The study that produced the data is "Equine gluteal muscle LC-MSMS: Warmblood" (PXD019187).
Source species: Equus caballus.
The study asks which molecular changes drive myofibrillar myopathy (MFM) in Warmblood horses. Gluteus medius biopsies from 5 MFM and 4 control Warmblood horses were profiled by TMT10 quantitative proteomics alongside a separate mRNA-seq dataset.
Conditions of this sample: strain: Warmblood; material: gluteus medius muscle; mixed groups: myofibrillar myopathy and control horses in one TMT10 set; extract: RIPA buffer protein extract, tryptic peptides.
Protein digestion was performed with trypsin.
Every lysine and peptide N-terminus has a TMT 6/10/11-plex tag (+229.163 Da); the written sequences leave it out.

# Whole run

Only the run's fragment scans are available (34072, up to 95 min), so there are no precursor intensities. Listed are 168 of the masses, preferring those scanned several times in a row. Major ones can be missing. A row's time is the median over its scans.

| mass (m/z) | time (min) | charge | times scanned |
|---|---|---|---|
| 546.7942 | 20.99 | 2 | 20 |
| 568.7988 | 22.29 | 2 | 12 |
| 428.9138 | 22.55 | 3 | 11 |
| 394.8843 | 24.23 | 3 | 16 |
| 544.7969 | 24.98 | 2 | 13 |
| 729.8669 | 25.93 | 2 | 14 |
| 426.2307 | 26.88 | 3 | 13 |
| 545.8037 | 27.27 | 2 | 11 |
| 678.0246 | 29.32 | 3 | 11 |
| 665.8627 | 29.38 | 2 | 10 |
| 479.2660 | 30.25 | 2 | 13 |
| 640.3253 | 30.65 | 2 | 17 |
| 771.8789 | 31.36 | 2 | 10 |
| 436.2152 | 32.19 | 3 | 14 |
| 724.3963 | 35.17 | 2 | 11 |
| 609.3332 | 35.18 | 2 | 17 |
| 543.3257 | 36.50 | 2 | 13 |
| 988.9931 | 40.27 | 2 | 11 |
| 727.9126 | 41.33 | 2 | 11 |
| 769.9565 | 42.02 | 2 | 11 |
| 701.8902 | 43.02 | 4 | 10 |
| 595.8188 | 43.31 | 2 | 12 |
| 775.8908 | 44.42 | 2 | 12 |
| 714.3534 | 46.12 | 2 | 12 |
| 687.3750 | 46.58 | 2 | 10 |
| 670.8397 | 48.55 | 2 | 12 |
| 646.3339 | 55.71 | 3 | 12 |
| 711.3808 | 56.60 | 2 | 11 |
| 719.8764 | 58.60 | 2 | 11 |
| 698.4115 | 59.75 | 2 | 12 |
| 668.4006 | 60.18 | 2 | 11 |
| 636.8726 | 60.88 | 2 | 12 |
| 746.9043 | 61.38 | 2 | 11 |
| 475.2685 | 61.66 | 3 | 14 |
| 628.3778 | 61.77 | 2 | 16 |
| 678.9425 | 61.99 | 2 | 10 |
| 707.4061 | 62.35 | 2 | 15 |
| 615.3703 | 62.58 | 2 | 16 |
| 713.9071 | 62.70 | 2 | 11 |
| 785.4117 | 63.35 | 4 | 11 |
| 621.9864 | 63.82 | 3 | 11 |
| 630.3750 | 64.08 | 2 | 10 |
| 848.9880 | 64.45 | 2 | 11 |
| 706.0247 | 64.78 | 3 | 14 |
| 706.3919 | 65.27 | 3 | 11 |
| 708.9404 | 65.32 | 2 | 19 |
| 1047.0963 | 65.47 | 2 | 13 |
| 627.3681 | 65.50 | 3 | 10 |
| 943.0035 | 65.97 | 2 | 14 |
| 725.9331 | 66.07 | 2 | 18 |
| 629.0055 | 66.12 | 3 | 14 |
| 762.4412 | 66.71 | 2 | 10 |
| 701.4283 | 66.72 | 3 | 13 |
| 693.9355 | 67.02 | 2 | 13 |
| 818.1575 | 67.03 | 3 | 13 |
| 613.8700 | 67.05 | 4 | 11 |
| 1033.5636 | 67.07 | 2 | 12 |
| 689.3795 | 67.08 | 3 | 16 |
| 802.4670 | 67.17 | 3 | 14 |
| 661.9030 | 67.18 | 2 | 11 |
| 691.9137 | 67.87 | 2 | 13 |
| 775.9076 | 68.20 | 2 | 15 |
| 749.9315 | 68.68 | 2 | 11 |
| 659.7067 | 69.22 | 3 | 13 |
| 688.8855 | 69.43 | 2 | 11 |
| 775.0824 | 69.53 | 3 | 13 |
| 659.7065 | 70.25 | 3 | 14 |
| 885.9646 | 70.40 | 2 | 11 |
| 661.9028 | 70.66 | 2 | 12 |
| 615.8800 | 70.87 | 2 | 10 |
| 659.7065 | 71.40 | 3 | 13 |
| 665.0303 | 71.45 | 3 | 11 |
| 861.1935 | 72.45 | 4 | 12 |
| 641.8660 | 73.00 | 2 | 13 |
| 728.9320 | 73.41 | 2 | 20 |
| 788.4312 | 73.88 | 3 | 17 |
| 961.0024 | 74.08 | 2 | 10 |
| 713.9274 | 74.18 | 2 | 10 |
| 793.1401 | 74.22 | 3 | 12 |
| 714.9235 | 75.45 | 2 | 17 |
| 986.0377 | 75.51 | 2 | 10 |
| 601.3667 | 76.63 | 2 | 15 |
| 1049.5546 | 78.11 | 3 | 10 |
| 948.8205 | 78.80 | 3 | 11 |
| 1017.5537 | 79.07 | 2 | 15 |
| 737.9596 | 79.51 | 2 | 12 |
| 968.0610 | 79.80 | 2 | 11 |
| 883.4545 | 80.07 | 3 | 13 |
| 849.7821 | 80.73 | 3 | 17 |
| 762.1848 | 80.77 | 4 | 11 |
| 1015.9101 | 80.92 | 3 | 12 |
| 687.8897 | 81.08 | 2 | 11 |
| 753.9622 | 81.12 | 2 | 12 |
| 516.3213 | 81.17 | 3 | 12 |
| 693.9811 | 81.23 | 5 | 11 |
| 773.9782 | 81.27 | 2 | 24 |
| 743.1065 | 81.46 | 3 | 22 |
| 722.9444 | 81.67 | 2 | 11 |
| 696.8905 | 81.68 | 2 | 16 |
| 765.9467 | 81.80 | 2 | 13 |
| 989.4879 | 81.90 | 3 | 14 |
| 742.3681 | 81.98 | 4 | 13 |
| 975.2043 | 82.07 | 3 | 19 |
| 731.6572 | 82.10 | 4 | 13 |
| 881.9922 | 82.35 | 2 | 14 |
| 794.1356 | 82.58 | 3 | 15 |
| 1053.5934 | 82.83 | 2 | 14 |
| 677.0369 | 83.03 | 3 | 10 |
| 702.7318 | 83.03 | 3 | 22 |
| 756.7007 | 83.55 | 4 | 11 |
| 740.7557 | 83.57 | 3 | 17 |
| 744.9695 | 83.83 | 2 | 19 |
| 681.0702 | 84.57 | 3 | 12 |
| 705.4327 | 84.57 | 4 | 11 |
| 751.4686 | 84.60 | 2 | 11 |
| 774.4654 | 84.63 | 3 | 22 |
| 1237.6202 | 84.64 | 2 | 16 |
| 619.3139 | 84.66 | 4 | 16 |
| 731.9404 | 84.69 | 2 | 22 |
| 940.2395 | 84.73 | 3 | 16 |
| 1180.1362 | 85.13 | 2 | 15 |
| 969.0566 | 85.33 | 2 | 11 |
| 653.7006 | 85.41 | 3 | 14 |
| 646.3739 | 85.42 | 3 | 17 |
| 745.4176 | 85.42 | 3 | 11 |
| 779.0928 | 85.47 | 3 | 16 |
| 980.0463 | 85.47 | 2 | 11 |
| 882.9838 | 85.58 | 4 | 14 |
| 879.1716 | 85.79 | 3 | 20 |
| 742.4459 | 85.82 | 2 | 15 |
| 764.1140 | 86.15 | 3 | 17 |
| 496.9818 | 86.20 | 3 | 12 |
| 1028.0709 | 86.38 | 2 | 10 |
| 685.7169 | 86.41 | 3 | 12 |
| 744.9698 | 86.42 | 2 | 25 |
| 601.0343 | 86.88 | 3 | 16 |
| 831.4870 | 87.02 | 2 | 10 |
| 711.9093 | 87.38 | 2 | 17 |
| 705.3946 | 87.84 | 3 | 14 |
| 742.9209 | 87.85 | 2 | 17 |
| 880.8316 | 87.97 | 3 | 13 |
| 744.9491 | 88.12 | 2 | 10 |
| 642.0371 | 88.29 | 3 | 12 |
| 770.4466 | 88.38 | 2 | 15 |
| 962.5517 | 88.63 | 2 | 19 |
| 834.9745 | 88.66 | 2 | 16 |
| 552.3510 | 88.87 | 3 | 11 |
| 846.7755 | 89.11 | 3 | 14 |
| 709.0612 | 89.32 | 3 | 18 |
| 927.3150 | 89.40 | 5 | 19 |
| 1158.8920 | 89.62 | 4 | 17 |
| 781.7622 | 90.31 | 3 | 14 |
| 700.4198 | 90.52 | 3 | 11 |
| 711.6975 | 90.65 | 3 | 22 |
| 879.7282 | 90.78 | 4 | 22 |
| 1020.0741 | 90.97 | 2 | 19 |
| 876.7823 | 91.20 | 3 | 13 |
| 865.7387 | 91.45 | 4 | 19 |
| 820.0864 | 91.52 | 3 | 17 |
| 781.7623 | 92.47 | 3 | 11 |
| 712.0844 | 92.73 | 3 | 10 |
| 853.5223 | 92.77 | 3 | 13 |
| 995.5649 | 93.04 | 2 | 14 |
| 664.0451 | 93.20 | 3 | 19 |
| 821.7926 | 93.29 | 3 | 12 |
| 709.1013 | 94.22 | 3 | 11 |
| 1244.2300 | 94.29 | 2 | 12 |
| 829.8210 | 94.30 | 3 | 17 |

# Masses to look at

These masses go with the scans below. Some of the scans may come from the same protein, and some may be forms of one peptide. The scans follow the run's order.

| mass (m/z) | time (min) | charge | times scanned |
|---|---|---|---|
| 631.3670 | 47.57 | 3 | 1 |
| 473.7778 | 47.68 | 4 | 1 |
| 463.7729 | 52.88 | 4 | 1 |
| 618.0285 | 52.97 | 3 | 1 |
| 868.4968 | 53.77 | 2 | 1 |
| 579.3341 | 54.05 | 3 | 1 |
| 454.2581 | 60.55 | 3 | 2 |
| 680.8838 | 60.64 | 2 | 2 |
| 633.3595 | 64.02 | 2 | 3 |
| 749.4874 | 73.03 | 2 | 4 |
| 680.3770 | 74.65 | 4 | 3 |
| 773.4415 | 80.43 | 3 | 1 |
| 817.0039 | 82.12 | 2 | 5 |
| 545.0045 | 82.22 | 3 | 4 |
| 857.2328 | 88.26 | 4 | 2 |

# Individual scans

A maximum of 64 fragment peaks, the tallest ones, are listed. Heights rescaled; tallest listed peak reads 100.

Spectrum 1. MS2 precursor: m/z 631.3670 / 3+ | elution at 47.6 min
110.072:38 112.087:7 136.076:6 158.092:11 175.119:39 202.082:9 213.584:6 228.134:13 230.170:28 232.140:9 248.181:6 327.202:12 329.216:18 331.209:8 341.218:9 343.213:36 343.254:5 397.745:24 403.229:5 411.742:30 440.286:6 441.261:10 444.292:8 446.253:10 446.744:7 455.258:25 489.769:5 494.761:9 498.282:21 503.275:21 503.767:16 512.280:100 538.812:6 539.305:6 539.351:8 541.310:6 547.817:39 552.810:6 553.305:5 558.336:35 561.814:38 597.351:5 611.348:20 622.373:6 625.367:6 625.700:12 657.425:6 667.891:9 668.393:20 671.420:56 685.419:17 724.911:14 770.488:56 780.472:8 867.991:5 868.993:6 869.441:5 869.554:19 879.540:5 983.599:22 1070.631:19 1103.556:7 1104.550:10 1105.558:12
Peptide: RAVEHSNVVINLVGR (prob. 99%)
Peak identities: [(175.119, "y1 +R"), (232.140, "y2 +G"), (331.209, "y3 +V"), (444.292, "y4 +L"), (558.336, "y5 +N"), (671.420, "y6 +I"), (770.488, "y7 +V"), (869.554, "y8 +V"), (983.599, "y9 +N"), (1070.631, "y10 +S"), (685.419, "b4"), (343.213, "b4^2"), (411.742, "b5^2 +H"), (455.258, "b6^2 +S"), (512.280, "b7^2 +N"), (561.814, "b8^2 +V"), (611.348, "b9^2 +V"), (667.891, "b10^2 +I"), (724.911, "b11^2 +N"), (158.092, "y1-NH3"), (541.310, "y5-NH3"), (440.286, "b2-NH3"), (539.351, "b3-NH3"), (668.393, "b4-NH3"), (403.229, "b5-NH3^2"), (446.253, "b6-H2O^2"), (446.744, "b6-NH3^2"), (503.275, "b7-H2O^2"), (503.767, "b7-NH3^2"), (552.810, "b8-H2O^2"), (553.305, "b8-NH3^2"), (657.425, "a4"), (625.367, "precursor-H2O^3"), (625.700, "precursor-NH3^3"), (202.082, "int SN"), (228.134, "int IN"), (327.202, "int VIN"), (341.218, "int INL"), (110.072, "immonium H"), (112.087, "immonium R-NH3"), (230.170, "whole tag")]

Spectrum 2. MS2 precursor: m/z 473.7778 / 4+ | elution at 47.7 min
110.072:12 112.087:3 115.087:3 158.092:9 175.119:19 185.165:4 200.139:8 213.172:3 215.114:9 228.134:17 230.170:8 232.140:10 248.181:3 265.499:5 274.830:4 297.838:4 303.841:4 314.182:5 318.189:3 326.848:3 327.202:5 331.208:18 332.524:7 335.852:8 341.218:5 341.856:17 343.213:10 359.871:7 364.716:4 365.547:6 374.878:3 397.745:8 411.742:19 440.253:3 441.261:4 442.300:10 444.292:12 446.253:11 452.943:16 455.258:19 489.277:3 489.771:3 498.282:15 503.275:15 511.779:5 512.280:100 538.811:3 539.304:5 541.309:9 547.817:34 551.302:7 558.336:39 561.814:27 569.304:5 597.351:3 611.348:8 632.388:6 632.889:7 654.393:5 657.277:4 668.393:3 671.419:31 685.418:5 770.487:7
Same neutral mass as scan 1, in a different charge state and at about the same time. The peaks in common include scan 1's b9^2, y1, y2, y3, y4, y5, y6 and y7.
Peptide: RAVEHSNVVINLVGR (prob. 99%)
Peak identities: [(175.119, "y1 +R"), (232.140, "y2 +G"), (331.208, "y3 +V"), (444.292, "y4 +L"), (558.336, "y5 +N"), (671.419, "y6 +I"), (770.487, "y7 +V"), (446.253, "y12^3"), (685.418, "b4"), (343.213, "b4^2"), (411.742, "b5^2 +H"), (274.830, "b5^3"), (455.258, "b6^2 +S"), (303.841, "b6^3"), (512.280, "b7^2 +N"), (341.856, "b7^3"), (561.814, "b8^2 +V"), (374.878, "b8^3"), (611.348, "b9^2 +V"), (158.092, "y1-NH3"), (215.114, "y2-NH3"), (314.182, "y3-NH3"), (541.309, "y5-NH3"), (654.393, "y6-NH3"), (668.393, "b4-NH3"), (503.275, "b7-H2O^2"), (200.139, "int IN-CO"), (228.134, "int IN"), (327.202, "int VIN"), (341.218, "int INL"), (110.072, "immonium H"), (112.087, "immonium R-NH3"), (230.170, "whole tag")]

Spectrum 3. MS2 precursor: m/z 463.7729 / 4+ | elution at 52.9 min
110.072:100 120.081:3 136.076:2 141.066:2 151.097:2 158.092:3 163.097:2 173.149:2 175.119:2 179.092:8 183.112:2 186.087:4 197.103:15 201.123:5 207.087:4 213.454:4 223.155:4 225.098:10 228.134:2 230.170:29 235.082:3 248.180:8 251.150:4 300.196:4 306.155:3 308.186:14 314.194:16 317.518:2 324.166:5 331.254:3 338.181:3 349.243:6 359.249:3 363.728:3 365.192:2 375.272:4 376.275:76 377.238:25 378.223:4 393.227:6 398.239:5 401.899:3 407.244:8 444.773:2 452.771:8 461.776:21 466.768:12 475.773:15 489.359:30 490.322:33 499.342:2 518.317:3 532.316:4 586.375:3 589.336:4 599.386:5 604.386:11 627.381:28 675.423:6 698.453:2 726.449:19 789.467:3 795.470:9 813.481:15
Peptide: FIHVSHLNADIK (prob. 99%)
Peak identities: [(376.275, "y1 +K"), (489.359, "y2 +I"), (604.386, "y3 +D"), (675.423, "y4 +A"), (789.467, "y5 +N"), (377.238, "b1 +F"), (490.322, "b2 +I"), (627.381, "b3 +H"), (314.194, "b3^2"), (726.449, "b4 +V"), (363.728, "b4^2"), (813.481, "b5 +S"), (407.244, "b5^2"), (475.773, "b6^2 +H"), (317.518, "b6^3"), (532.316, "b7^2 +L"), (589.336, "b8^2 +N"), (393.227, "b8^3"), (359.249, "y1-NH3"), (586.375, "y3-H2O"), (795.470, "b5-H2O"), (398.239, "b5-H2O^2"), (466.768, "b6-H2O^2"), (349.243, "a1"), (599.386, "a3"), (698.453, "a4"), (158.092, "int NA-CO"), (186.087, "int NA"), (197.103, "int SH-CO"), (207.087, "int SH-H2O"), (223.155, "int IH-CO"), (225.098, "int SH"), (228.134, "int LN"), (251.150, "int IH"), (306.155, "int HVS-H2O"), (324.166, "int HVS"), (338.181, "int SHL"), (365.192, "int HLN"), (110.072, "immonium H"), (120.081, "immonium F"), (230.170, "whole tag")]

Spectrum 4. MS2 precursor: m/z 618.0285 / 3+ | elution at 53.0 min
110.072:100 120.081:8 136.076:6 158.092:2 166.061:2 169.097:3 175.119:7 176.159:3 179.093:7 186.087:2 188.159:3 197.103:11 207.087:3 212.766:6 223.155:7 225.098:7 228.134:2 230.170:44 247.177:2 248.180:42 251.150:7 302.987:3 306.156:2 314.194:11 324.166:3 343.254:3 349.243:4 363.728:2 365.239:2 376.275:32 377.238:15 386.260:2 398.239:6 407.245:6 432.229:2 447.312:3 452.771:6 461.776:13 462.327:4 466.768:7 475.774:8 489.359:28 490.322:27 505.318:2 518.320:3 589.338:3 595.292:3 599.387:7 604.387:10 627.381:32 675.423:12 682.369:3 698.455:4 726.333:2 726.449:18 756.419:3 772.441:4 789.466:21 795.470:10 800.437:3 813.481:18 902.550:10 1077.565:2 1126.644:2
The same neutral mass as scan 3, in a different charge state and at about the same time. Shared peaks include that scan's b5^2, b6^2, b8^2, y1, y2, y3, y4 and y5.
Peptide: FIHVSHLNADIK (prob. 99%)
Peak identities: [(376.275, "y1 +K"), (489.359, "y2 +I"), (604.387, "y3 +D"), (675.423, "y4 +A"), (789.466, "y5 +N"), (902.550, "y6 +L"), (1126.644, "y8 +SH"), (377.238, "b1 +F"), (490.322, "b2 +I"), (627.381, "b3 +H"), (314.194, "b3^2"), (726.449, "b4 +V"), (363.728, "b4^2"), (813.481, "b5 +S"), (407.245, "b5^2"), (475.774, "b6^2 +H"), (589.338, "b8^2 +LN"), (682.369, "b10^2 +AD"), (772.441, "y5-NH3"), (795.470, "b5-H2O"), (398.239, "b5-H2O^2"), (466.768, "b6-H2O^2"), (349.243, "a1"), (462.327, "a2"), (599.387, "a3"), (698.455, "a4"), (158.092, "int NA-CO"), (186.087, "int NA"), (197.103, "int SH-CO"), (207.087, "int SH-H2O"), (223.155, "int IH-CO"), (225.098, "int SH"), (228.134, "int LN"), (251.150, "int IH"), (306.156, "int HVS-H2O"), (324.166, "int HVS"), (110.072, "immonium H"), (120.081, "immonium F"), (230.170, "whole tag")]

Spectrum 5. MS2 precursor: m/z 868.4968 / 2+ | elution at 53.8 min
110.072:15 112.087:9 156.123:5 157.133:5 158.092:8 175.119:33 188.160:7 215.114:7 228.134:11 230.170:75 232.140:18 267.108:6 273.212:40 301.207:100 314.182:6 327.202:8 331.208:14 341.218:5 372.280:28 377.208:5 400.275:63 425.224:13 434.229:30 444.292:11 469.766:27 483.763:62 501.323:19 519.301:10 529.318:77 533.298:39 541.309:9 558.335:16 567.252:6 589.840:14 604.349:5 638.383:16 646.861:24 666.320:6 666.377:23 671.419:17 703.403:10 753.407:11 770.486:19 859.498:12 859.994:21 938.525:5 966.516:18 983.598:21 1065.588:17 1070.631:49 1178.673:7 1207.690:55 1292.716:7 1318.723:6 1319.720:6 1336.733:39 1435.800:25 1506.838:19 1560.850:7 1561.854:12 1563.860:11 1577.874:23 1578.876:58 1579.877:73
Relative to scan 1, the neutral mass is about 156.10 Da lighter. Shared peaks include scan 1's y2, y3, y4, y5, y6, y7, y9 and y10. Moved by the same mass, divided by the ion's charge: that scan's b4 to 529.318 (b3 here), b8^2 to 483.763 (b7^2 here), b9^2 to 533.298 (b8^2 here), b10^2 to 589.840 (b9^2 here), b11^2 to 646.861 (b10^2 here).
Peptide: AVEHSNVVINLVGR (prob. 99%)
Peak identities: [(175.119, "y1 +R"), (232.140, "y2 +G"), (331.208, "y3 +V"), (444.292, "y4 +L"), (558.335, "y5 +N"), (671.419, "y6 +I"), (770.486, "y7 +V"), (983.598, "y9 +NV"), (1070.631, "y10 +S"), (1207.690, "y11 +H"), (604.349, "y11^2"), (1336.733, "y12 +E"), (1435.800, "y13 +V"), (301.207, "b1 +A"), (400.275, "b2 +V"), (529.318, "b3 +E"), (666.377, "b4 +H"), (753.407, "b5 +S"), (966.516, "b7 +NV"), (483.763, "b7^2"), (1065.588, "b8 +V"), (533.298, "b8^2"), (1178.673, "b9 +I"), (589.840, "b9^2"), (1292.716, "b10 +N"), (646.861, "b10^2"), (703.403, "b11^2 +L"), (158.092, "y1-NH3"), (215.114, "y2-NH3"), (314.182, "y3-NH3"), (541.309, "y5-NH3"), (1318.723, "y12-H2O"), (273.212, "a1"), (372.280, "a2"), (501.323, "a3"), (638.383, "a4"), (938.525, "a7"), (859.498, "precursor-H2O^2"), (859.994, "precursor-NH3^2"), (228.134, "int IN"), (267.108, "int EH"), (327.202, "int VIN"), (341.218, "int INL"), (110.072, "immonium H"), (112.087, "immonium R-NH3"), (230.170, "whole tag"), (1319.720, "y12-H2O 13C")]

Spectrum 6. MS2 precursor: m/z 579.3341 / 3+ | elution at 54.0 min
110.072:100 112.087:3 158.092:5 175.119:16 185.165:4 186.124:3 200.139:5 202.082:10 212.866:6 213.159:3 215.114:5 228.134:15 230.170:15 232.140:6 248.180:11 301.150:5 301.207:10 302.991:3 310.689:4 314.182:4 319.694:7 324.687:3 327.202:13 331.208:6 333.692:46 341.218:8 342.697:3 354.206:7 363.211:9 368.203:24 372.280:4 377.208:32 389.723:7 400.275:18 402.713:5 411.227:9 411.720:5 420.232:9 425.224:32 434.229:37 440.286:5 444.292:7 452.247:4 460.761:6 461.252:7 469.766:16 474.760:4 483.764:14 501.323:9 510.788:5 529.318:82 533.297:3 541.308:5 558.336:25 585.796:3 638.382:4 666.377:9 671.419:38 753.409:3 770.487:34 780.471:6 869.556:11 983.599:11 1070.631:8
Same neutral mass as scan 5, in a different charge state and at about the same time. The peaks in common include that scan's y2, y3, y4, y5, y6, y7, y9 and y10.
Peptide: AVEHSNVVINLVGR (prob. 99%)
Peak identities: [(175.119, "y1 +R"), (232.140, "y2 +G"), (331.208, "y3 +V"), (444.292, "y4 +L"), (558.336, "y5 +N"), (671.419, "y6 +I"), (770.487, "y7 +V"), (869.556, "y8 +V"), (983.599, "y9 +N"), (1070.631, "y10 +S"), (301.207, "b1 +A"), (400.275, "b2 +V"), (529.318, "b3 +E"), (666.377, "b4 +H"), (333.692, "b4^2"), (753.409, "b5 +S"), (377.208, "b5^2"), (434.229, "b6^2 +N"), (483.764, "b7^2 +V"), (533.297, "b8^2 +V"), (158.092, "y1-NH3"), (215.114, "y2-NH3"), (314.182, "y3-NH3"), (541.308, "y5-NH3"), (324.687, "b4-H2O^2"), (368.203, "b5-H2O^2"), (425.224, "b6-H2O^2"), (474.760, "b7-H2O^2"), (372.280, "a2"), (501.323, "a3"), (638.382, "a4"), (185.165, "int VI-CO"), (200.139, "int IN-CO"), (202.082, "int SN"), (213.159, "int VI"), (228.134, "int IN"), (301.150, "int SNV"), (327.202, "int VIN"), (341.218, "int INL"), (440.286, "int VINL"), (110.072, "immonium H"), (112.087, "immonium R-NH3"), (230.170, "whole tag")]

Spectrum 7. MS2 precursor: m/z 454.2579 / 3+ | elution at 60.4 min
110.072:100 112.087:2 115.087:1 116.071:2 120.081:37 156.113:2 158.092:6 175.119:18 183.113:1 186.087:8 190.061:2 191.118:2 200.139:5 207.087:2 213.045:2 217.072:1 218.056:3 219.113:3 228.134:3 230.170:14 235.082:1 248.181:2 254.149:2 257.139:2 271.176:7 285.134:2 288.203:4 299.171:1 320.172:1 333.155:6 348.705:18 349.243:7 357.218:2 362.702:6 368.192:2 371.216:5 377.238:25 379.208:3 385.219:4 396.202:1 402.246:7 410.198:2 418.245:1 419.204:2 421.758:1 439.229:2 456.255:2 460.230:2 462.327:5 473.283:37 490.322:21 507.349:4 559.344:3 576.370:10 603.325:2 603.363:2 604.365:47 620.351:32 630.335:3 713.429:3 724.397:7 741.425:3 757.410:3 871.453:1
Peptide: FLNHFANIR (prob. 99%)
Peak identities: [(175.119, "y1 +R"), (288.203, "y2 +I"), (402.246, "y3 +N"), (473.283, "y4 +A"), (620.351, "y5 +F"), (757.410, "y6 +H"), (379.208, "y6^2"), (871.453, "y7 +N"), (377.238, "b1 +F"), (490.322, "b2 +L"), (604.365, "b3 +N"), (741.425, "b4 +H"), (371.216, "b4^2"), (158.092, "y1-NH3"), (271.176, "y2-NH3"), (385.219, "y3-NH3"), (456.255, "y4-NH3"), (603.325, "y5-NH3"), (724.397, "b4-NH3"), (362.702, "b4-NH3^2"), (349.243, "a1"), (462.327, "a2"), (576.370, "a3"), (713.429, "a4"), (186.087, "int AN"), (191.118, "int FA-CO"), (200.139, "int LN-CO"), (219.113, "int FA"), (228.134, "int LN"), (257.139, "int HF-CO"), (285.134, "int HF"), (299.171, "int ANI"), (333.155, "int FAN"), (110.072, "immonium H"), (112.087, "immonium R-NH3"), (120.081, "immonium F"), (230.170, "whole tag")]

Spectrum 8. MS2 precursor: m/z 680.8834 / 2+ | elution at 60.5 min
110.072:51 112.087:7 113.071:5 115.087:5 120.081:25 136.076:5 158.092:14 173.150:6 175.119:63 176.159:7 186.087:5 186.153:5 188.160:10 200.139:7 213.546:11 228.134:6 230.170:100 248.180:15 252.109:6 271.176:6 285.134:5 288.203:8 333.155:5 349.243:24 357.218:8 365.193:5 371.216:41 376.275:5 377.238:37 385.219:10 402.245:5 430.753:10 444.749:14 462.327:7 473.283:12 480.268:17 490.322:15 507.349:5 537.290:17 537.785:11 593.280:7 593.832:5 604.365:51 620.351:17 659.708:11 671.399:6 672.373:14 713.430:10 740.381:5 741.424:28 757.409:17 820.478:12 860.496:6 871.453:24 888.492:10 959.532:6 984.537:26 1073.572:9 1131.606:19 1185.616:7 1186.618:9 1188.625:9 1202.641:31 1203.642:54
Same neutral mass as scan 7, at another charge and at about the same time. Recurring here: scan 7's b4^2, y1, y2, y3, y4, y5, y6 and y7.
Peptide: FLNHFANIR (prob. 99%)
Peak identities: [(175.119, "y1 +R"), (288.203, "y2 +I"), (402.245, "y3 +N"), (473.283, "y4 +A"), (620.351, "y5 +F"), (757.409, "y6 +H"), (871.453, "y7 +N"), (984.537, "y8 +L"), (377.238, "b1 +F"), (490.322, "b2 +L"), (604.365, "b3 +N"), (741.424, "b4 +H"), (371.216, "b4^2"), (888.492, "b5 +F"), (444.749, "b5^2"), (959.532, "b6 +A"), (480.268, "b6^2"), (1073.572, "b7 +N"), (537.290, "b7^2"), (593.832, "b8^2 +I"), (158.092, "y1-NH3"), (271.176, "y2-NH3"), (385.219, "y3-NH3"), (740.381, "y6-NH3"), (349.243, "a1"), (462.327, "a2"), (713.430, "a4"), (860.496, "a5"), (672.373, "precursor-NH3^2"), (186.087, "int AN"), (200.139, "int LN-CO"), (228.134, "int LN"), (252.109, "int NH"), (285.134, "int HF"), (333.155, "int FAN"), (365.193, "int LNH"), (110.072, "immonium H"), (112.087, "immonium R-NH3"), (120.081, "immonium F"), (230.170, "whole tag")]

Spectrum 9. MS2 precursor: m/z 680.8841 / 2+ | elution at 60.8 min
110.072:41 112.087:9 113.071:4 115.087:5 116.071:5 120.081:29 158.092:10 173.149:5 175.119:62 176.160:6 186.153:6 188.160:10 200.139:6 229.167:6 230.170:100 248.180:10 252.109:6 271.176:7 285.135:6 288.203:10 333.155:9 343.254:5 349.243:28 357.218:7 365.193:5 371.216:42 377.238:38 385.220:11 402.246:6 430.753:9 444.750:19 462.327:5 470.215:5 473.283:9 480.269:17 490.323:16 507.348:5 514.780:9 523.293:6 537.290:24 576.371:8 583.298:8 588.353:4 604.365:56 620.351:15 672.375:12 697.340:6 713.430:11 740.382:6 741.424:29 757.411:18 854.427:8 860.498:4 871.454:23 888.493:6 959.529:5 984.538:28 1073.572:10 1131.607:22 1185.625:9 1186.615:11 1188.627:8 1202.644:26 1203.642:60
The same precursor as scan 8 and at about the same time. Shared peaks include that scan's y1, y2, y3, y4, y5, y6, y7 and y8.
Peptide: FLNHFANIR (prob. 99%)
Peak identities: [(175.119, "y1 +R"), (288.203, "y2 +I"), (402.246, "y3 +N"), (473.283, "y4 +A"), (620.351, "y5 +F"), (757.411, "y6 +H"), (871.454, "y7 +N"), (984.538, "y8 +L"), (377.238, "b1 +F"), (490.323, "b2 +L"), (604.365, "b3 +N"), (741.424, "b4 +H"), (371.216, "b4^2"), (888.493, "b5 +F"), (444.750, "b5^2"), (959.529, "b6 +A"), (480.269, "b6^2"), (1073.572, "b7 +N"), (537.290, "b7^2"), (158.092, "y1-NH3"), (271.176, "y2-NH3"), (385.220, "y3-NH3"), (740.382, "y6-NH3"), (854.427, "y7-NH3"), (349.243, "a1"), (462.327, "a2"), (576.371, "a3"), (713.430, "a4"), (860.498, "a5"), (672.375, "precursor-NH3^2"), (252.109, "int NH"), (285.135, "int HF"), (333.155, "int FAN"), (365.193, "int LNH"), (470.215, "int NHFA"), (110.072, "immonium H"), (112.087, "immonium R-NH3"), (120.081, "immonium F"), (230.170, "whole tag")]

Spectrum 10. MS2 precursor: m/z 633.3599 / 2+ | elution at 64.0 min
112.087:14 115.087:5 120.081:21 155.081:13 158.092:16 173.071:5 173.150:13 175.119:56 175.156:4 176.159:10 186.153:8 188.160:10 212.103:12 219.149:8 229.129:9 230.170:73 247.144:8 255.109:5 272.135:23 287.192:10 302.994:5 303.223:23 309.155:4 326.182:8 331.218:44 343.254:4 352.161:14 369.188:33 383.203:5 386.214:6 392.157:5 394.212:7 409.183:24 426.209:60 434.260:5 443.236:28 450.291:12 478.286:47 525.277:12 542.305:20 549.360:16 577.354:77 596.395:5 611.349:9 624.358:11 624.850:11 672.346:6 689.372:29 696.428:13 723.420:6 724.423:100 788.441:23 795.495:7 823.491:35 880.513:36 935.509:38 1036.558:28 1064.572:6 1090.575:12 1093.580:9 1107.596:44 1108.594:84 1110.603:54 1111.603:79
Peptide: TFVFVGPNR (prob. 99%)
Peak identities: [(175.119, "y1 +R"), (386.214, "y3 +PN"), (443.236, "y4 +G"), (542.305, "y5 +V"), (689.372, "y6 +F"), (788.441, "y7 +V"), (935.509, "y8 +F"), (331.218, "b1 +T"), (478.286, "b2 +F"), (577.354, "b3 +V"), (724.423, "b4 +F"), (823.491, "b5 +V"), (880.513, "b6 +G"), (158.092, "y1-NH3"), (272.135, "y2-NH3"), (369.188, "y3-NH3"), (426.209, "y4-NH3"), (525.277, "y5-NH3"), (672.346, "y6-NH3"), (303.223, "a1"), (450.291, "a2"), (549.360, "a3"), (696.428, "a4"), (795.495, "a5"), (624.358, "precursor-H2O^2"), (624.850, "precursor-NH3^2"), (155.081, "int GP"), (212.103, "int PN"), (219.149, "int FV-CO"), (247.144, "int FV"), (394.212, "int FVF"), (112.087, "immonium R-NH3"), (120.081, "immonium F"), (230.170, "whole tag")]

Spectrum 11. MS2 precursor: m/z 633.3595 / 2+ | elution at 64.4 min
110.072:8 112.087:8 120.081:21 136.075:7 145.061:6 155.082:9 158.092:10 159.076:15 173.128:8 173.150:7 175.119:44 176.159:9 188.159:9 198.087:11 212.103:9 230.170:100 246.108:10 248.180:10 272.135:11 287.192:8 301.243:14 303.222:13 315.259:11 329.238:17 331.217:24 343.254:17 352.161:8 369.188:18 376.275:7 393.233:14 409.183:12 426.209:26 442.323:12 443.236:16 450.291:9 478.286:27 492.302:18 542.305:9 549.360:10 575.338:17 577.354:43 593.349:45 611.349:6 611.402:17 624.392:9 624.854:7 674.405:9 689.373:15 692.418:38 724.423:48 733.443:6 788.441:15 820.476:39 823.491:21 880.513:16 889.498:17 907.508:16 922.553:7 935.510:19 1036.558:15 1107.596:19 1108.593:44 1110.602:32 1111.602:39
The same precursor as scan 10 and at about the same time. The peaks in common include that scan's b5, b6, y1, y4, y5, y6, y7 and y8.
Peptide: TFVFVGPNR (prob. 99%)
Peak identities: [(175.119, "y1 +R"), (443.236, "y4 +GPN"), (542.305, "y5 +V"), (689.373, "y6 +F"), (788.441, "y7 +V"), (935.510, "y8 +F"), (331.217, "b1 +T"), (478.286, "b2 +F"), (577.354, "b3 +V"), (724.423, "b4 +F"), (823.491, "b5 +V"), (880.513, "b6 +G"), (158.092, "y1-NH3"), (272.135, "y2-NH3"), (369.188, "y3-NH3"), (426.209, "y4-NH3"), (303.222, "a1"), (450.291, "a2"), (549.360, "a3"), (624.854, "precursor-NH3^2"), (112.087, "immonium R-NH3"), (120.081, "immonium F"), (230.170, "whole tag")]

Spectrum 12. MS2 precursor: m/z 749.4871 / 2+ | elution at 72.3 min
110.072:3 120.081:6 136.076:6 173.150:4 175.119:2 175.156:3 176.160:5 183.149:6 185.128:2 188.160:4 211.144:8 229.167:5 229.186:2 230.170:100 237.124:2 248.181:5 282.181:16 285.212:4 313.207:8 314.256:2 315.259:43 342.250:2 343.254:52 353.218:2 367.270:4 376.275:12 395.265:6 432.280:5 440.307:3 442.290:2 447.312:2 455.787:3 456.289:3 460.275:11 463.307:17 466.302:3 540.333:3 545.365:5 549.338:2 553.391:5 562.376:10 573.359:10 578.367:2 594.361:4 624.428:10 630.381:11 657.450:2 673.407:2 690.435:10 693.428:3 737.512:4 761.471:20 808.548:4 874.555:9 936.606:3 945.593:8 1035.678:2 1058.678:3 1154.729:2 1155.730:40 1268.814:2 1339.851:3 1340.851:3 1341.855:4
Peptide: IPLAIAQVSK (prob. 99%)
Peak identities: [(376.275, "y1 +K"), (463.307, "y2 +S"), (562.376, "y3 +V"), (690.435, "y4 +Q"), (761.471, "y5 +A"), (874.555, "y6 +I"), (945.593, "y7 +A"), (1058.678, "y8 +L"), (1155.730, "y9 +P"), (578.367, "y9^2"), (343.254, "b1 +I"), (440.307, "b2 +P"), (553.391, "b3 +L"), (624.428, "b4 +A"), (737.512, "b5 +I"), (808.548, "b6 +A"), (936.606, "b7 +Q"), (1035.678, "b8 +V"), (673.407, "y4-NH3"), (315.259, "a1"), (183.149, "int PL-CO"), (185.128, "int LA"), (211.144, "int PL"), (282.181, "int PLA"), (395.265, "int PLAI"), (466.302, "int PLAIA"), (594.361, "int PLAIAQ"), (230.170, "whole tag")]

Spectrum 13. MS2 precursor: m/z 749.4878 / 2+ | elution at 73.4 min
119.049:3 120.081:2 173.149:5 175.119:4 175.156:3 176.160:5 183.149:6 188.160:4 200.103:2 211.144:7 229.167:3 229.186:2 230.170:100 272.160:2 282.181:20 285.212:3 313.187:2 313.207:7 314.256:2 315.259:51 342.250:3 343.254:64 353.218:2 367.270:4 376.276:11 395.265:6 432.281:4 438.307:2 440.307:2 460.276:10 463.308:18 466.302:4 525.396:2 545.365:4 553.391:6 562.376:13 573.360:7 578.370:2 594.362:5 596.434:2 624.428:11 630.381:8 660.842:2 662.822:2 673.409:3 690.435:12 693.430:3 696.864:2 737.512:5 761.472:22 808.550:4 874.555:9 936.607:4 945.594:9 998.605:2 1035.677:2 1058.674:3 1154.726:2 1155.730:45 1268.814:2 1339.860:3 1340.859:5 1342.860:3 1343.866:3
The same precursor as scan 12. The peaks in common include scan 12's y3, y4, y5, y6, y7, y8, y9 and y9^2.
Peptide: IPLAIAQVSK (prob. 99%)
Peak identities: [(376.276, "y1 +K"), (463.308, "y2 +S"), (562.376, "y3 +V"), (690.435, "y4 +Q"), (761.472, "y5 +A"), (874.555, "y6 +I"), (945.594, "y7 +A"), (1058.674, "y8 +L"), (1155.730, "y9 +P"), (578.370, "y9^2"), (343.254, "b1 +I"), (440.307, "b2 +P"), (553.391, "b3 +L"), (624.428, "b4 +A"), (737.512, "b5 +I"), (808.550, "b6 +A"), (936.607, "b7 +Q"), (1035.677, "b8 +V"), (673.409, "y4-NH3"), (315.259, "a1"), (525.396, "a3"), (596.434, "a4"), (183.149, "int PL-CO"), (200.103, "int AQ"), (211.144, "int PL"), (282.181, "int PLA"), (313.187, "int IAQ"), (395.265, "int PLAI"), (466.302, "int PLAIA"), (594.362, "int PLAIAQ"), (230.170, "whole tag")]

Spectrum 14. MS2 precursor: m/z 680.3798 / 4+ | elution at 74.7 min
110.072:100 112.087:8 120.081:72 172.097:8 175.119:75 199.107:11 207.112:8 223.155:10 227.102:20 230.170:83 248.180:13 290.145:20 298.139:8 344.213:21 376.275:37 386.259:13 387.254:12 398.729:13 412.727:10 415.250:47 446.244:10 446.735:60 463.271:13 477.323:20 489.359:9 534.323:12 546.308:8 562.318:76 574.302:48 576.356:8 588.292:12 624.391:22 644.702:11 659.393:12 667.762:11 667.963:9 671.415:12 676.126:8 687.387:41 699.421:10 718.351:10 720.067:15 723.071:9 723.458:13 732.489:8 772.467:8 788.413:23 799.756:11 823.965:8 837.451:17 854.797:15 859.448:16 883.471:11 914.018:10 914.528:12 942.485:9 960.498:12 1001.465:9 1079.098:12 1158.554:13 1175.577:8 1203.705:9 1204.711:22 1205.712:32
Peptide: NAFPEATIIKPADIFGREDR (prob. 99%)
Peak identities: [(175.119, "y1 +R"), (290.145, "y2 +D"), (446.735, "y7^2"), (1175.577, "y10 +PAD"), (588.292, "y10^2"), (687.387, "y16^3"), (1079.098, "y17^2 +P"), (344.213, "b1 +N"), (415.250, "b2 +A"), (562.318, "b3 +F"), (788.413, "b5 +PE"), (859.448, "b6 +A"), (960.498, "b7 +T"), (772.467, "b10^2 +IIK"), (914.018, "b13^2 +PAD"), (1158.554, "y10-NH3"), (942.485, "b7-H2O"), (387.254, "a2"), (534.323, "a3"), (676.126, "precursor-NH3^4"), (199.107, "int PE-CO"), (227.102, "int PE"), (298.139, "int PEA"), (112.087, "immonium R-NH3"), (120.081, "immonium F"), (230.170, "whole tag"), (914.528, "b13^2 13C")]

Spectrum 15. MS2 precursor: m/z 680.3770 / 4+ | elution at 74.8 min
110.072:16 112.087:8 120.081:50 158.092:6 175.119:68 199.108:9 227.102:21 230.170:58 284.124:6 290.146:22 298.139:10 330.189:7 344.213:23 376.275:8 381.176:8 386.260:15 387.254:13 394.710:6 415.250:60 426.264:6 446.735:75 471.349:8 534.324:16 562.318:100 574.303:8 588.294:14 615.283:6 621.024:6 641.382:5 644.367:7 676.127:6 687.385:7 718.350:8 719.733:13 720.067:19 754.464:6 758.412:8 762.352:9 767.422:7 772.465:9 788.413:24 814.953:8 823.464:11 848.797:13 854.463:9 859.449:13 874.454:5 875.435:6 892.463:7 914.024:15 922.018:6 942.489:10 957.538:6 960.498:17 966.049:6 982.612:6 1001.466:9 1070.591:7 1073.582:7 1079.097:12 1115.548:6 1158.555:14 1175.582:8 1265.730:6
Same precursor as scan 14 and at about the same time. Recurring here: that scan's b13^2, y1, y2, y7^2, y10, y10^2, y16^3 and y17^2.
Peptide: NAFPEATIIKPADIFGREDR (prob. 99%)
Peak identities: [(175.119, "y1 +R"), (290.146, "y2 +D"), (892.463, "y7"), (446.735, "y7^2"), (1175.582, "y10 +PAD"), (588.294, "y10^2"), (823.464, "y12^2 +IK"), (966.049, "y15^2 +ATI"), (644.367, "y15^3"), (687.385, "y16^3 +E"), (1079.097, "y17^2 +P"), (719.733, "y17^3"), (344.213, "b1 +N"), (415.250, "b2 +A"), (562.318, "b3 +F"), (788.413, "b5 +PE"), (859.449, "b6 +A"), (960.498, "b7 +T"), (1073.582, "b8 +I"), (772.465, "b10^2 +IK"), (914.024, "b13^2 +PAD"), (848.797, "b19^3"), (158.092, "y1-NH3"), (615.283, "y5-NH3"), (762.352, "y6-NH3"), (874.454, "y7-H2O"), (875.435, "y7-NH3"), (1158.555, "y10-NH3"), (758.412, "y11-NH3^2"), (814.953, "y12-NH3^2"), (922.018, "y14-NH3^2"), (957.538, "y15-NH3^2"), (1070.591, "y17-NH3^2"), (942.489, "b7-H2O"), (387.254, "a2"), (534.324, "a3"), (676.127, "precursor-NH3^4"), (199.108, "int PE-CO"), (227.102, "int PE"), (284.124, "int PAD"), (298.139, "int PEA"), (471.349, "int IK"), (641.382, "int KPAD"), (112.087, "immonium R-NH3"), (120.081, "immonium F"), (230.170, "whole tag"), (720.067, "y17^3 13C")]

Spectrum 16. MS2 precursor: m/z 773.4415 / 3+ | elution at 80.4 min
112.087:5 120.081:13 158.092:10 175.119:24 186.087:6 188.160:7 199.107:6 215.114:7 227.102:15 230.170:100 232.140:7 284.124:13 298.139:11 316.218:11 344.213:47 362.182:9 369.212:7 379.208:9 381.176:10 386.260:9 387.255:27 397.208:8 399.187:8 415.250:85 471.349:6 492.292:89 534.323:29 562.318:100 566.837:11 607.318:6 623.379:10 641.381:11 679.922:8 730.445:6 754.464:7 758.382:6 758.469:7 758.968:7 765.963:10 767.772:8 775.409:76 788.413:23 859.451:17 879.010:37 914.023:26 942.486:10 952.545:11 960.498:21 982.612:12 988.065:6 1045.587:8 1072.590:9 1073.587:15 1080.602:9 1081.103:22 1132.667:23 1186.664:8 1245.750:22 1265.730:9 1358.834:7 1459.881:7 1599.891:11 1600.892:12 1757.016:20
Relative to scan 15, the neutral mass is about 400.18 Da lighter. Recurring here: that scan's b2, b3, b5, b6, b7, b8, b13^2 and y1. Moved by the same mass, divided by the ion's charge: scan 15's y7 to 492.292 (y4 here), y10 to 775.409 (y7 here), y12^2 to 623.379 (y9^2 here), y15^2 to 765.963 (y12^2 here), y17^2 to 879.010 (y14^2 here).
Peptide: NAFPEATIIKPADIFGR (prob. 99%)
Peak identities: [(175.119, "y1 +R"), (232.140, "y2 +G"), (379.208, "y3 +F"), (492.292, "y4 +I"), (607.318, "y5 +D"), (775.409, "y7 +PA"), (1132.667, "y8 +K"), (566.837, "y8^2"), (1245.750, "y9 +I"), (623.379, "y9^2"), (1358.834, "y10 +I"), (679.922, "y10^2"), (1459.881, "y11 +T"), (730.445, "y11^2"), (765.963, "y12^2 +A"), (1757.016, "y14 +PE"), (879.010, "y14^2"), (952.545, "y15^2 +F"), (988.065, "y16^2 +A"), (344.213, "b1 +N"), (415.250, "b2 +A"), (562.318, "b3 +F"), (788.413, "b5 +PE"), (859.451, "b6 +A"), (960.498, "b7 +T"), (1073.587, "b8 +I"), (1186.664, "b9 +I"), (914.023, "b13^2"), (158.092, "y1-NH3"), (215.114, "y2-NH3"), (362.182, "y3-NH3"), (758.382, "y7-NH3"), (942.486, "b7-H2O"), (316.218, "a1"), (387.255, "a2"), (534.323, "a3"), (1045.587, "a8"), (767.772, "precursor-NH3^3"), (199.107, "int PE-CO"), (227.102, "int PE"), (284.124, "int PAD"), (298.139, "int PEA"), (397.208, "int PADI"), (399.187, "int PEAT"), (471.349, "int IK"), (641.381, "int KPAD"), (112.087, "immonium R-NH3"), (120.081, "immonium F"), (230.170, "whole tag")]

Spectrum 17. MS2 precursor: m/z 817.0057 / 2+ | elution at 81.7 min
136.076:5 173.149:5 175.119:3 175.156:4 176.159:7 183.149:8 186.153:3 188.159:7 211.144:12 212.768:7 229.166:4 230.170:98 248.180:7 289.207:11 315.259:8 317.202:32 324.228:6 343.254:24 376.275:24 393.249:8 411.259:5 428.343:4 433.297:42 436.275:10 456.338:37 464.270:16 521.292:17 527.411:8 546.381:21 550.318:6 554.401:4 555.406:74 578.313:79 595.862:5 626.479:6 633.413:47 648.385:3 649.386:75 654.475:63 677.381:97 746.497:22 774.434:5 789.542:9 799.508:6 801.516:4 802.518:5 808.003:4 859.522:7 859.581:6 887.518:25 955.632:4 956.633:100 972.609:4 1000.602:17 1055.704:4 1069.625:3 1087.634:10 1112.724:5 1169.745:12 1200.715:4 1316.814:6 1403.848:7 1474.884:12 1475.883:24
Peptide: SFGGVPLISLGK (prob. 99%)
Peak identities: [(376.275, "y1 +K"), (433.297, "y2 +G"), (546.381, "y3 +L"), (633.413, "y4 +S"), (746.497, "y5 +I"), (859.581, "y6 +L"), (956.633, "y7 +P"), (1055.704, "y8 +V"), (1112.724, "y9 +G"), (1169.745, "y10 +G"), (1316.814, "y11 +F"), (317.202, "b1 +S"), (464.270, "b2 +F"), (521.292, "b3 +G"), (578.313, "b4 +G"), (677.381, "b5 +V"), (774.434, "b6 +P"), (887.518, "b7 +L"), (1000.602, "b8 +I"), (1087.634, "b9 +S"), (1200.715, "b10 +L"), (1069.625, "b9-H2O"), (289.207, "a1"), (436.275, "a2"), (550.318, "a4"), (649.386, "a5"), (859.522, "a7"), (972.609, "a8"), (808.003, "precursor-H2O^2"), (183.149, "int PL-CO"), (211.144, "int PL"), (324.228, "int PLI"), (411.259, "int PLIS"), (230.170, "whole tag")]

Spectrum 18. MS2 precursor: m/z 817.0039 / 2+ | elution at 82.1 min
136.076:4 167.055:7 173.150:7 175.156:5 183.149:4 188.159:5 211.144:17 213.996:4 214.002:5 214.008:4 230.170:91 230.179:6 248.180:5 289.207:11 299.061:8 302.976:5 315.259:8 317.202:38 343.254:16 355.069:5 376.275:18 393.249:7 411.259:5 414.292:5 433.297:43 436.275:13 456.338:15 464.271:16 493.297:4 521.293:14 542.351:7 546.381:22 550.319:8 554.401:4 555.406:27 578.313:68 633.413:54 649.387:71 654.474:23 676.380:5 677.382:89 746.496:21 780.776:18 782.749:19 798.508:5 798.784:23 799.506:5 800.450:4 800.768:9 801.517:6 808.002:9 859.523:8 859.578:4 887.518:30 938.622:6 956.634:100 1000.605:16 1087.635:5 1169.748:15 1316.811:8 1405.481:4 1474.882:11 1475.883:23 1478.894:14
The same precursor as scan 17 and at about the same time. Recurring here: that scan's y2, y3, y4, y5, y6, y7, y10 and y11.
Peptide: SFGGVPLISLGK (prob. 99%)
Peak identities: [(376.275, "y1 +K"), (433.297, "y2 +G"), (546.381, "y3 +L"), (633.413, "y4 +S"), (746.496, "y5 +I"), (859.578, "y6 +L"), (956.634, "y7 +P"), (1169.748, "y10 +GGV"), (1316.811, "y11 +F"), (317.202, "b1 +S"), (464.271, "b2 +F"), (521.293, "b3 +G"), (578.313, "b4 +G"), (677.382, "b5 +V"), (887.518, "b7 +PL"), (1000.605, "b8 +I"), (1087.635, "b9 +S"), (938.622, "y7-H2O"), (289.207, "a1"), (436.275, "a2"), (493.297, "a3"), (550.319, "a4"), (649.387, "a5"), (859.523, "a7"), (808.002, "precursor-H2O^2"), (183.149, "int PL-CO"), (211.144, "int PL"), (411.259, "int PLIS"), (230.170, "whole tag")]

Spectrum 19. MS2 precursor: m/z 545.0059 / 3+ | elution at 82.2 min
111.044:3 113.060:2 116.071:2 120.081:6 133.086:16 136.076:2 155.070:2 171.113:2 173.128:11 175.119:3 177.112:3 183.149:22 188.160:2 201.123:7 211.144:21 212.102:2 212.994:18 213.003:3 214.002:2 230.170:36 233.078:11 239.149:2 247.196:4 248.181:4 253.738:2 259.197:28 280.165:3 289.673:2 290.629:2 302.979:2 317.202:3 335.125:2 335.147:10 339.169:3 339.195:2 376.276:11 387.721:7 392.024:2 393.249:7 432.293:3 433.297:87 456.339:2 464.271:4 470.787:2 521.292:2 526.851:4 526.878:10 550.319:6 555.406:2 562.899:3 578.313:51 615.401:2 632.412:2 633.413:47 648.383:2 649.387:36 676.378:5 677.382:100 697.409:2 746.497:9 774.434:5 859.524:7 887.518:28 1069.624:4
Same neutral mass as scan 17, at another charge. The peaks in common include that scan's b4, b5, b6, b7, y1, y2, y4 and y5.
Peptide: SFGGVPLISLGK (prob. 99%)
Peak identities: [(376.276, "y1 +K"), (433.297, "y2 +G"), (633.413, "y4 +SL"), (746.497, "y5 +I"), (317.202, "b1 +S"), (464.271, "b2 +F"), (521.292, "b3 +G"), (578.313, "b4 +G"), (677.382, "b5 +V"), (774.434, "b6 +P"), (887.518, "b7 +L"), (615.401, "y4-H2O"), (1069.624, "b9-H2O"), (550.319, "a4"), (649.387, "a5"), (859.524, "a7"), (171.113, "int LG"), (173.128, "int IS-CO"), (183.149, "int PL-CO"), (201.123, "int IS"), (211.144, "int PL"), (120.081, "immonium F"), (230.170, "whole tag")]

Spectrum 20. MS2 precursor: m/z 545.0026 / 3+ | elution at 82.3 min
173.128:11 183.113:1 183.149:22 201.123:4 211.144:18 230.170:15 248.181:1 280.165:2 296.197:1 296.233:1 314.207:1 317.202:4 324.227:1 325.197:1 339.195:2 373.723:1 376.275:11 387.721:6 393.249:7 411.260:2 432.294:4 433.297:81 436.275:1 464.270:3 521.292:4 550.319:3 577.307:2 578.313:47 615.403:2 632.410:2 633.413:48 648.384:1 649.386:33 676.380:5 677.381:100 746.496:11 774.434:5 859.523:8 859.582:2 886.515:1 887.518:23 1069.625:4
Same neutral mass as scan 18, in a different charge state and at about the same time. Recurring here: scan 18's b4, b5, b7, y1, y2, y4, y5 and y6.
Peptide: SFGGVPLISLGK (prob. 99%)
Peak identities: [(376.275, "y1 +K"), (433.297, "y2 +G"), (633.413, "y4 +SL"), (746.496, "y5 +I"), (859.582, "y6 +L"), (317.202, "b1 +S"), (464.270, "b2 +F"), (521.292, "b3 +G"), (578.313, "b4 +G"), (677.381, "b5 +V"), (774.434, "b6 +P"), (887.518, "b7 +L"), (615.403, "y4-H2O"), (1069.625, "b9-H2O"), (436.275, "a2"), (550.319, "a4"), (649.386, "a5"), (859.523, "a7"), (173.128, "int IS-CO"), (183.113, "int IS-H2O"), (183.149, "int PL-CO"), (201.123, "int IS"), (211.144, "int PL"), (296.197, "int LIS-H2O"), (314.207, "int LIS"), (324.227, "int PLI"), (411.260, "int PLIS"), (230.170, "whole tag")]

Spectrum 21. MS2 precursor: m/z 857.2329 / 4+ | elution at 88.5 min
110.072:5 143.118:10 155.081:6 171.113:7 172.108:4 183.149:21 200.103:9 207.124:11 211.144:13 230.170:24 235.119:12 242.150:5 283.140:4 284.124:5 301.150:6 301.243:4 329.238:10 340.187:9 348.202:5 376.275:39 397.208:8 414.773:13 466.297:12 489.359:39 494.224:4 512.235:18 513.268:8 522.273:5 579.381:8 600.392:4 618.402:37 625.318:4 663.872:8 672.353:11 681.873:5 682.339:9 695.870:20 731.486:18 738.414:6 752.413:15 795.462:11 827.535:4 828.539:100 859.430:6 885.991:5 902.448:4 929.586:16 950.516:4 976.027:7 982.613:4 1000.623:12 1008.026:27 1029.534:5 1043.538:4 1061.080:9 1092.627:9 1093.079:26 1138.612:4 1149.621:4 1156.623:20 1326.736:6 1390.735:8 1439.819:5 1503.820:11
Peptide: VHITDM[Oxidation]TLPHLPGLEDLGIQATPLELK (prob. 99%)
Peak identities: [(376.275, "y1 +K"), (489.359, "y2 +L"), (618.402, "y3 +E"), (731.486, "y4 +L"), (828.539, "y5 +P"), (414.773, "y5^2"), (929.586, "y6 +T"), (1000.623, "y7 +A"), (329.238, "b1 +V"), (466.297, "b2 +H"), (579.381, "b3 +I"), (795.462, "b5 +TD"), (1043.538, "b7 +M[Oxidation]T"), (522.273, "b7^2"), (1156.623, "b8 +L"), (1390.735, "b10 +PH"), (695.870, "b10^2"), (1503.820, "b11 +L"), (752.413, "b11^2"), (885.991, "b14^2 +PGL"), (950.516, "b15^2 +E"), (1008.026, "b16^2 +D"), (672.353, "b16^3"), (1093.079, "b18^2 +LG"), (1149.621, "b19^2 +I"), (600.392, "y3-H2O"), (982.613, "y7-H2O"), (513.268, "b7-H2O^2"), (1092.627, "b8-CH4SO"), (1138.612, "b8-H2O"), (1326.736, "b10-CH4SO"), (1439.819, "b11-CH4SO"), (301.243, "a1"), (143.118, "int GL-CO"), (155.081, "int PG"), (171.113, "int GL"), (172.108, "int QA-CO"), (183.149, "int LP-CO"), (200.103, "int QA"), (207.124, "int PH-CO"), (211.144, "int LP"), (235.119, "int PH"), (242.150, "int IQ"), (283.140, "int QAT-H2O"), (301.150, "int QAT"), (340.187, "int PLE"), (348.202, "int LPH"), (397.208, "int PGLE"), (512.235, "int PGLED"), (625.318, "int PGLEDL"), (110.072, "immonium H"), (230.170, "whole tag")]

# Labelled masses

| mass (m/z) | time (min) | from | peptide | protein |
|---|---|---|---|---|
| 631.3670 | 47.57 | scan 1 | RAVEHSNVVINLVGR | NADH dehydrogenase [ubiquinone] 1 alpha subcomplex subunit 9, mitochondrial (K9K273) |
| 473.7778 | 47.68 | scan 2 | RAVEHSNVVINLVGR | NADH dehydrogenase [ubiquinone] 1 alpha subcomplex subunit 9, mitochondrial (K9K273) |
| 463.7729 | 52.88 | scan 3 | FIHVSHLNADIK | NADH dehydrogenase [ubiquinone] 1 alpha subcomplex subunit 9, mitochondrial (K9K273) |
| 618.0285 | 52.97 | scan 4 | FIHVSHLNADIK | NADH dehydrogenase [ubiquinone] 1 alpha subcomplex subunit 9, mitochondrial (K9K273) |
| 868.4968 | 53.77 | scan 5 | AVEHSNVVINLVGR | NADH dehydrogenase [ubiquinone] 1 alpha subcomplex subunit 9, mitochondrial (K9K273) |
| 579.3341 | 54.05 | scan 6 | AVEHSNVVINLVGR | NADH dehydrogenase [ubiquinone] 1 alpha subcomplex subunit 9, mitochondrial (K9K273) |
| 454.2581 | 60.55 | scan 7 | FLNHFANIR | NADH dehydrogenase [ubiquinone] 1 alpha subcomplex subunit 9, mitochondrial (K9K273) |
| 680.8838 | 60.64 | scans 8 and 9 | FLNHFANIR | NADH dehydrogenase [ubiquinone] 1 alpha subcomplex subunit 9, mitochondrial (K9K273) |
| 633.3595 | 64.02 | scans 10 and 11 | TFVFVGPNR | NADH dehydrogenase [ubiquinone] 1 alpha subcomplex subunit 9, mitochondrial (K9K273) |
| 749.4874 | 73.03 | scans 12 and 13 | IPLAIAQVSK | NADH dehydrogenase [ubiquinone] 1 alpha subcomplex subunit 9, mitochondrial (K9K273) |
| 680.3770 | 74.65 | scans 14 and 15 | NAFPEATIIKPADIFGREDR | NADH dehydrogenase [ubiquinone] 1 alpha subcomplex subunit 9, mitochondrial (K9K273) |
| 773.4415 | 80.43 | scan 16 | NAFPEATIIKPADIFGR | NADH dehydrogenase [ubiquinone] 1 alpha subcomplex subunit 9, mitochondrial (K9K273) |
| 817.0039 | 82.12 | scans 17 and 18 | SFGGVPLISLGK | NADH dehydrogenase [ubiquinone] 1 alpha subcomplex subunit 9, mitochondrial (K9K273) |
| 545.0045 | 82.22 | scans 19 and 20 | SFGGVPLISLGK | NADH dehydrogenase [ubiquinone] 1 alpha subcomplex subunit 9, mitochondrial (K9K273) |
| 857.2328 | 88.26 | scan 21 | VHITDM[Oxidation]TLPHLPGLEDLGIQATPLELK | NADH dehydrogenase [ubiquinone] 1 alpha subcomplex subunit 9, mitochondrial (K9K273) |

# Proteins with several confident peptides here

- Scans 1, 2, 3, 4, 5, 6, 7, 8, 9, 10, 11, 12, 13, 14, 15, 16, 17, 18, 19, 20 and 21: 10 peptides of NADH dehydrogenase [ubiquinone] 1 alpha subcomplex subunit 9, mitochondrial (K9K273). These scans cover residues 118-132, 148-157, 164-175, 193-233, 262-270 and 322-348 of its 377 residues.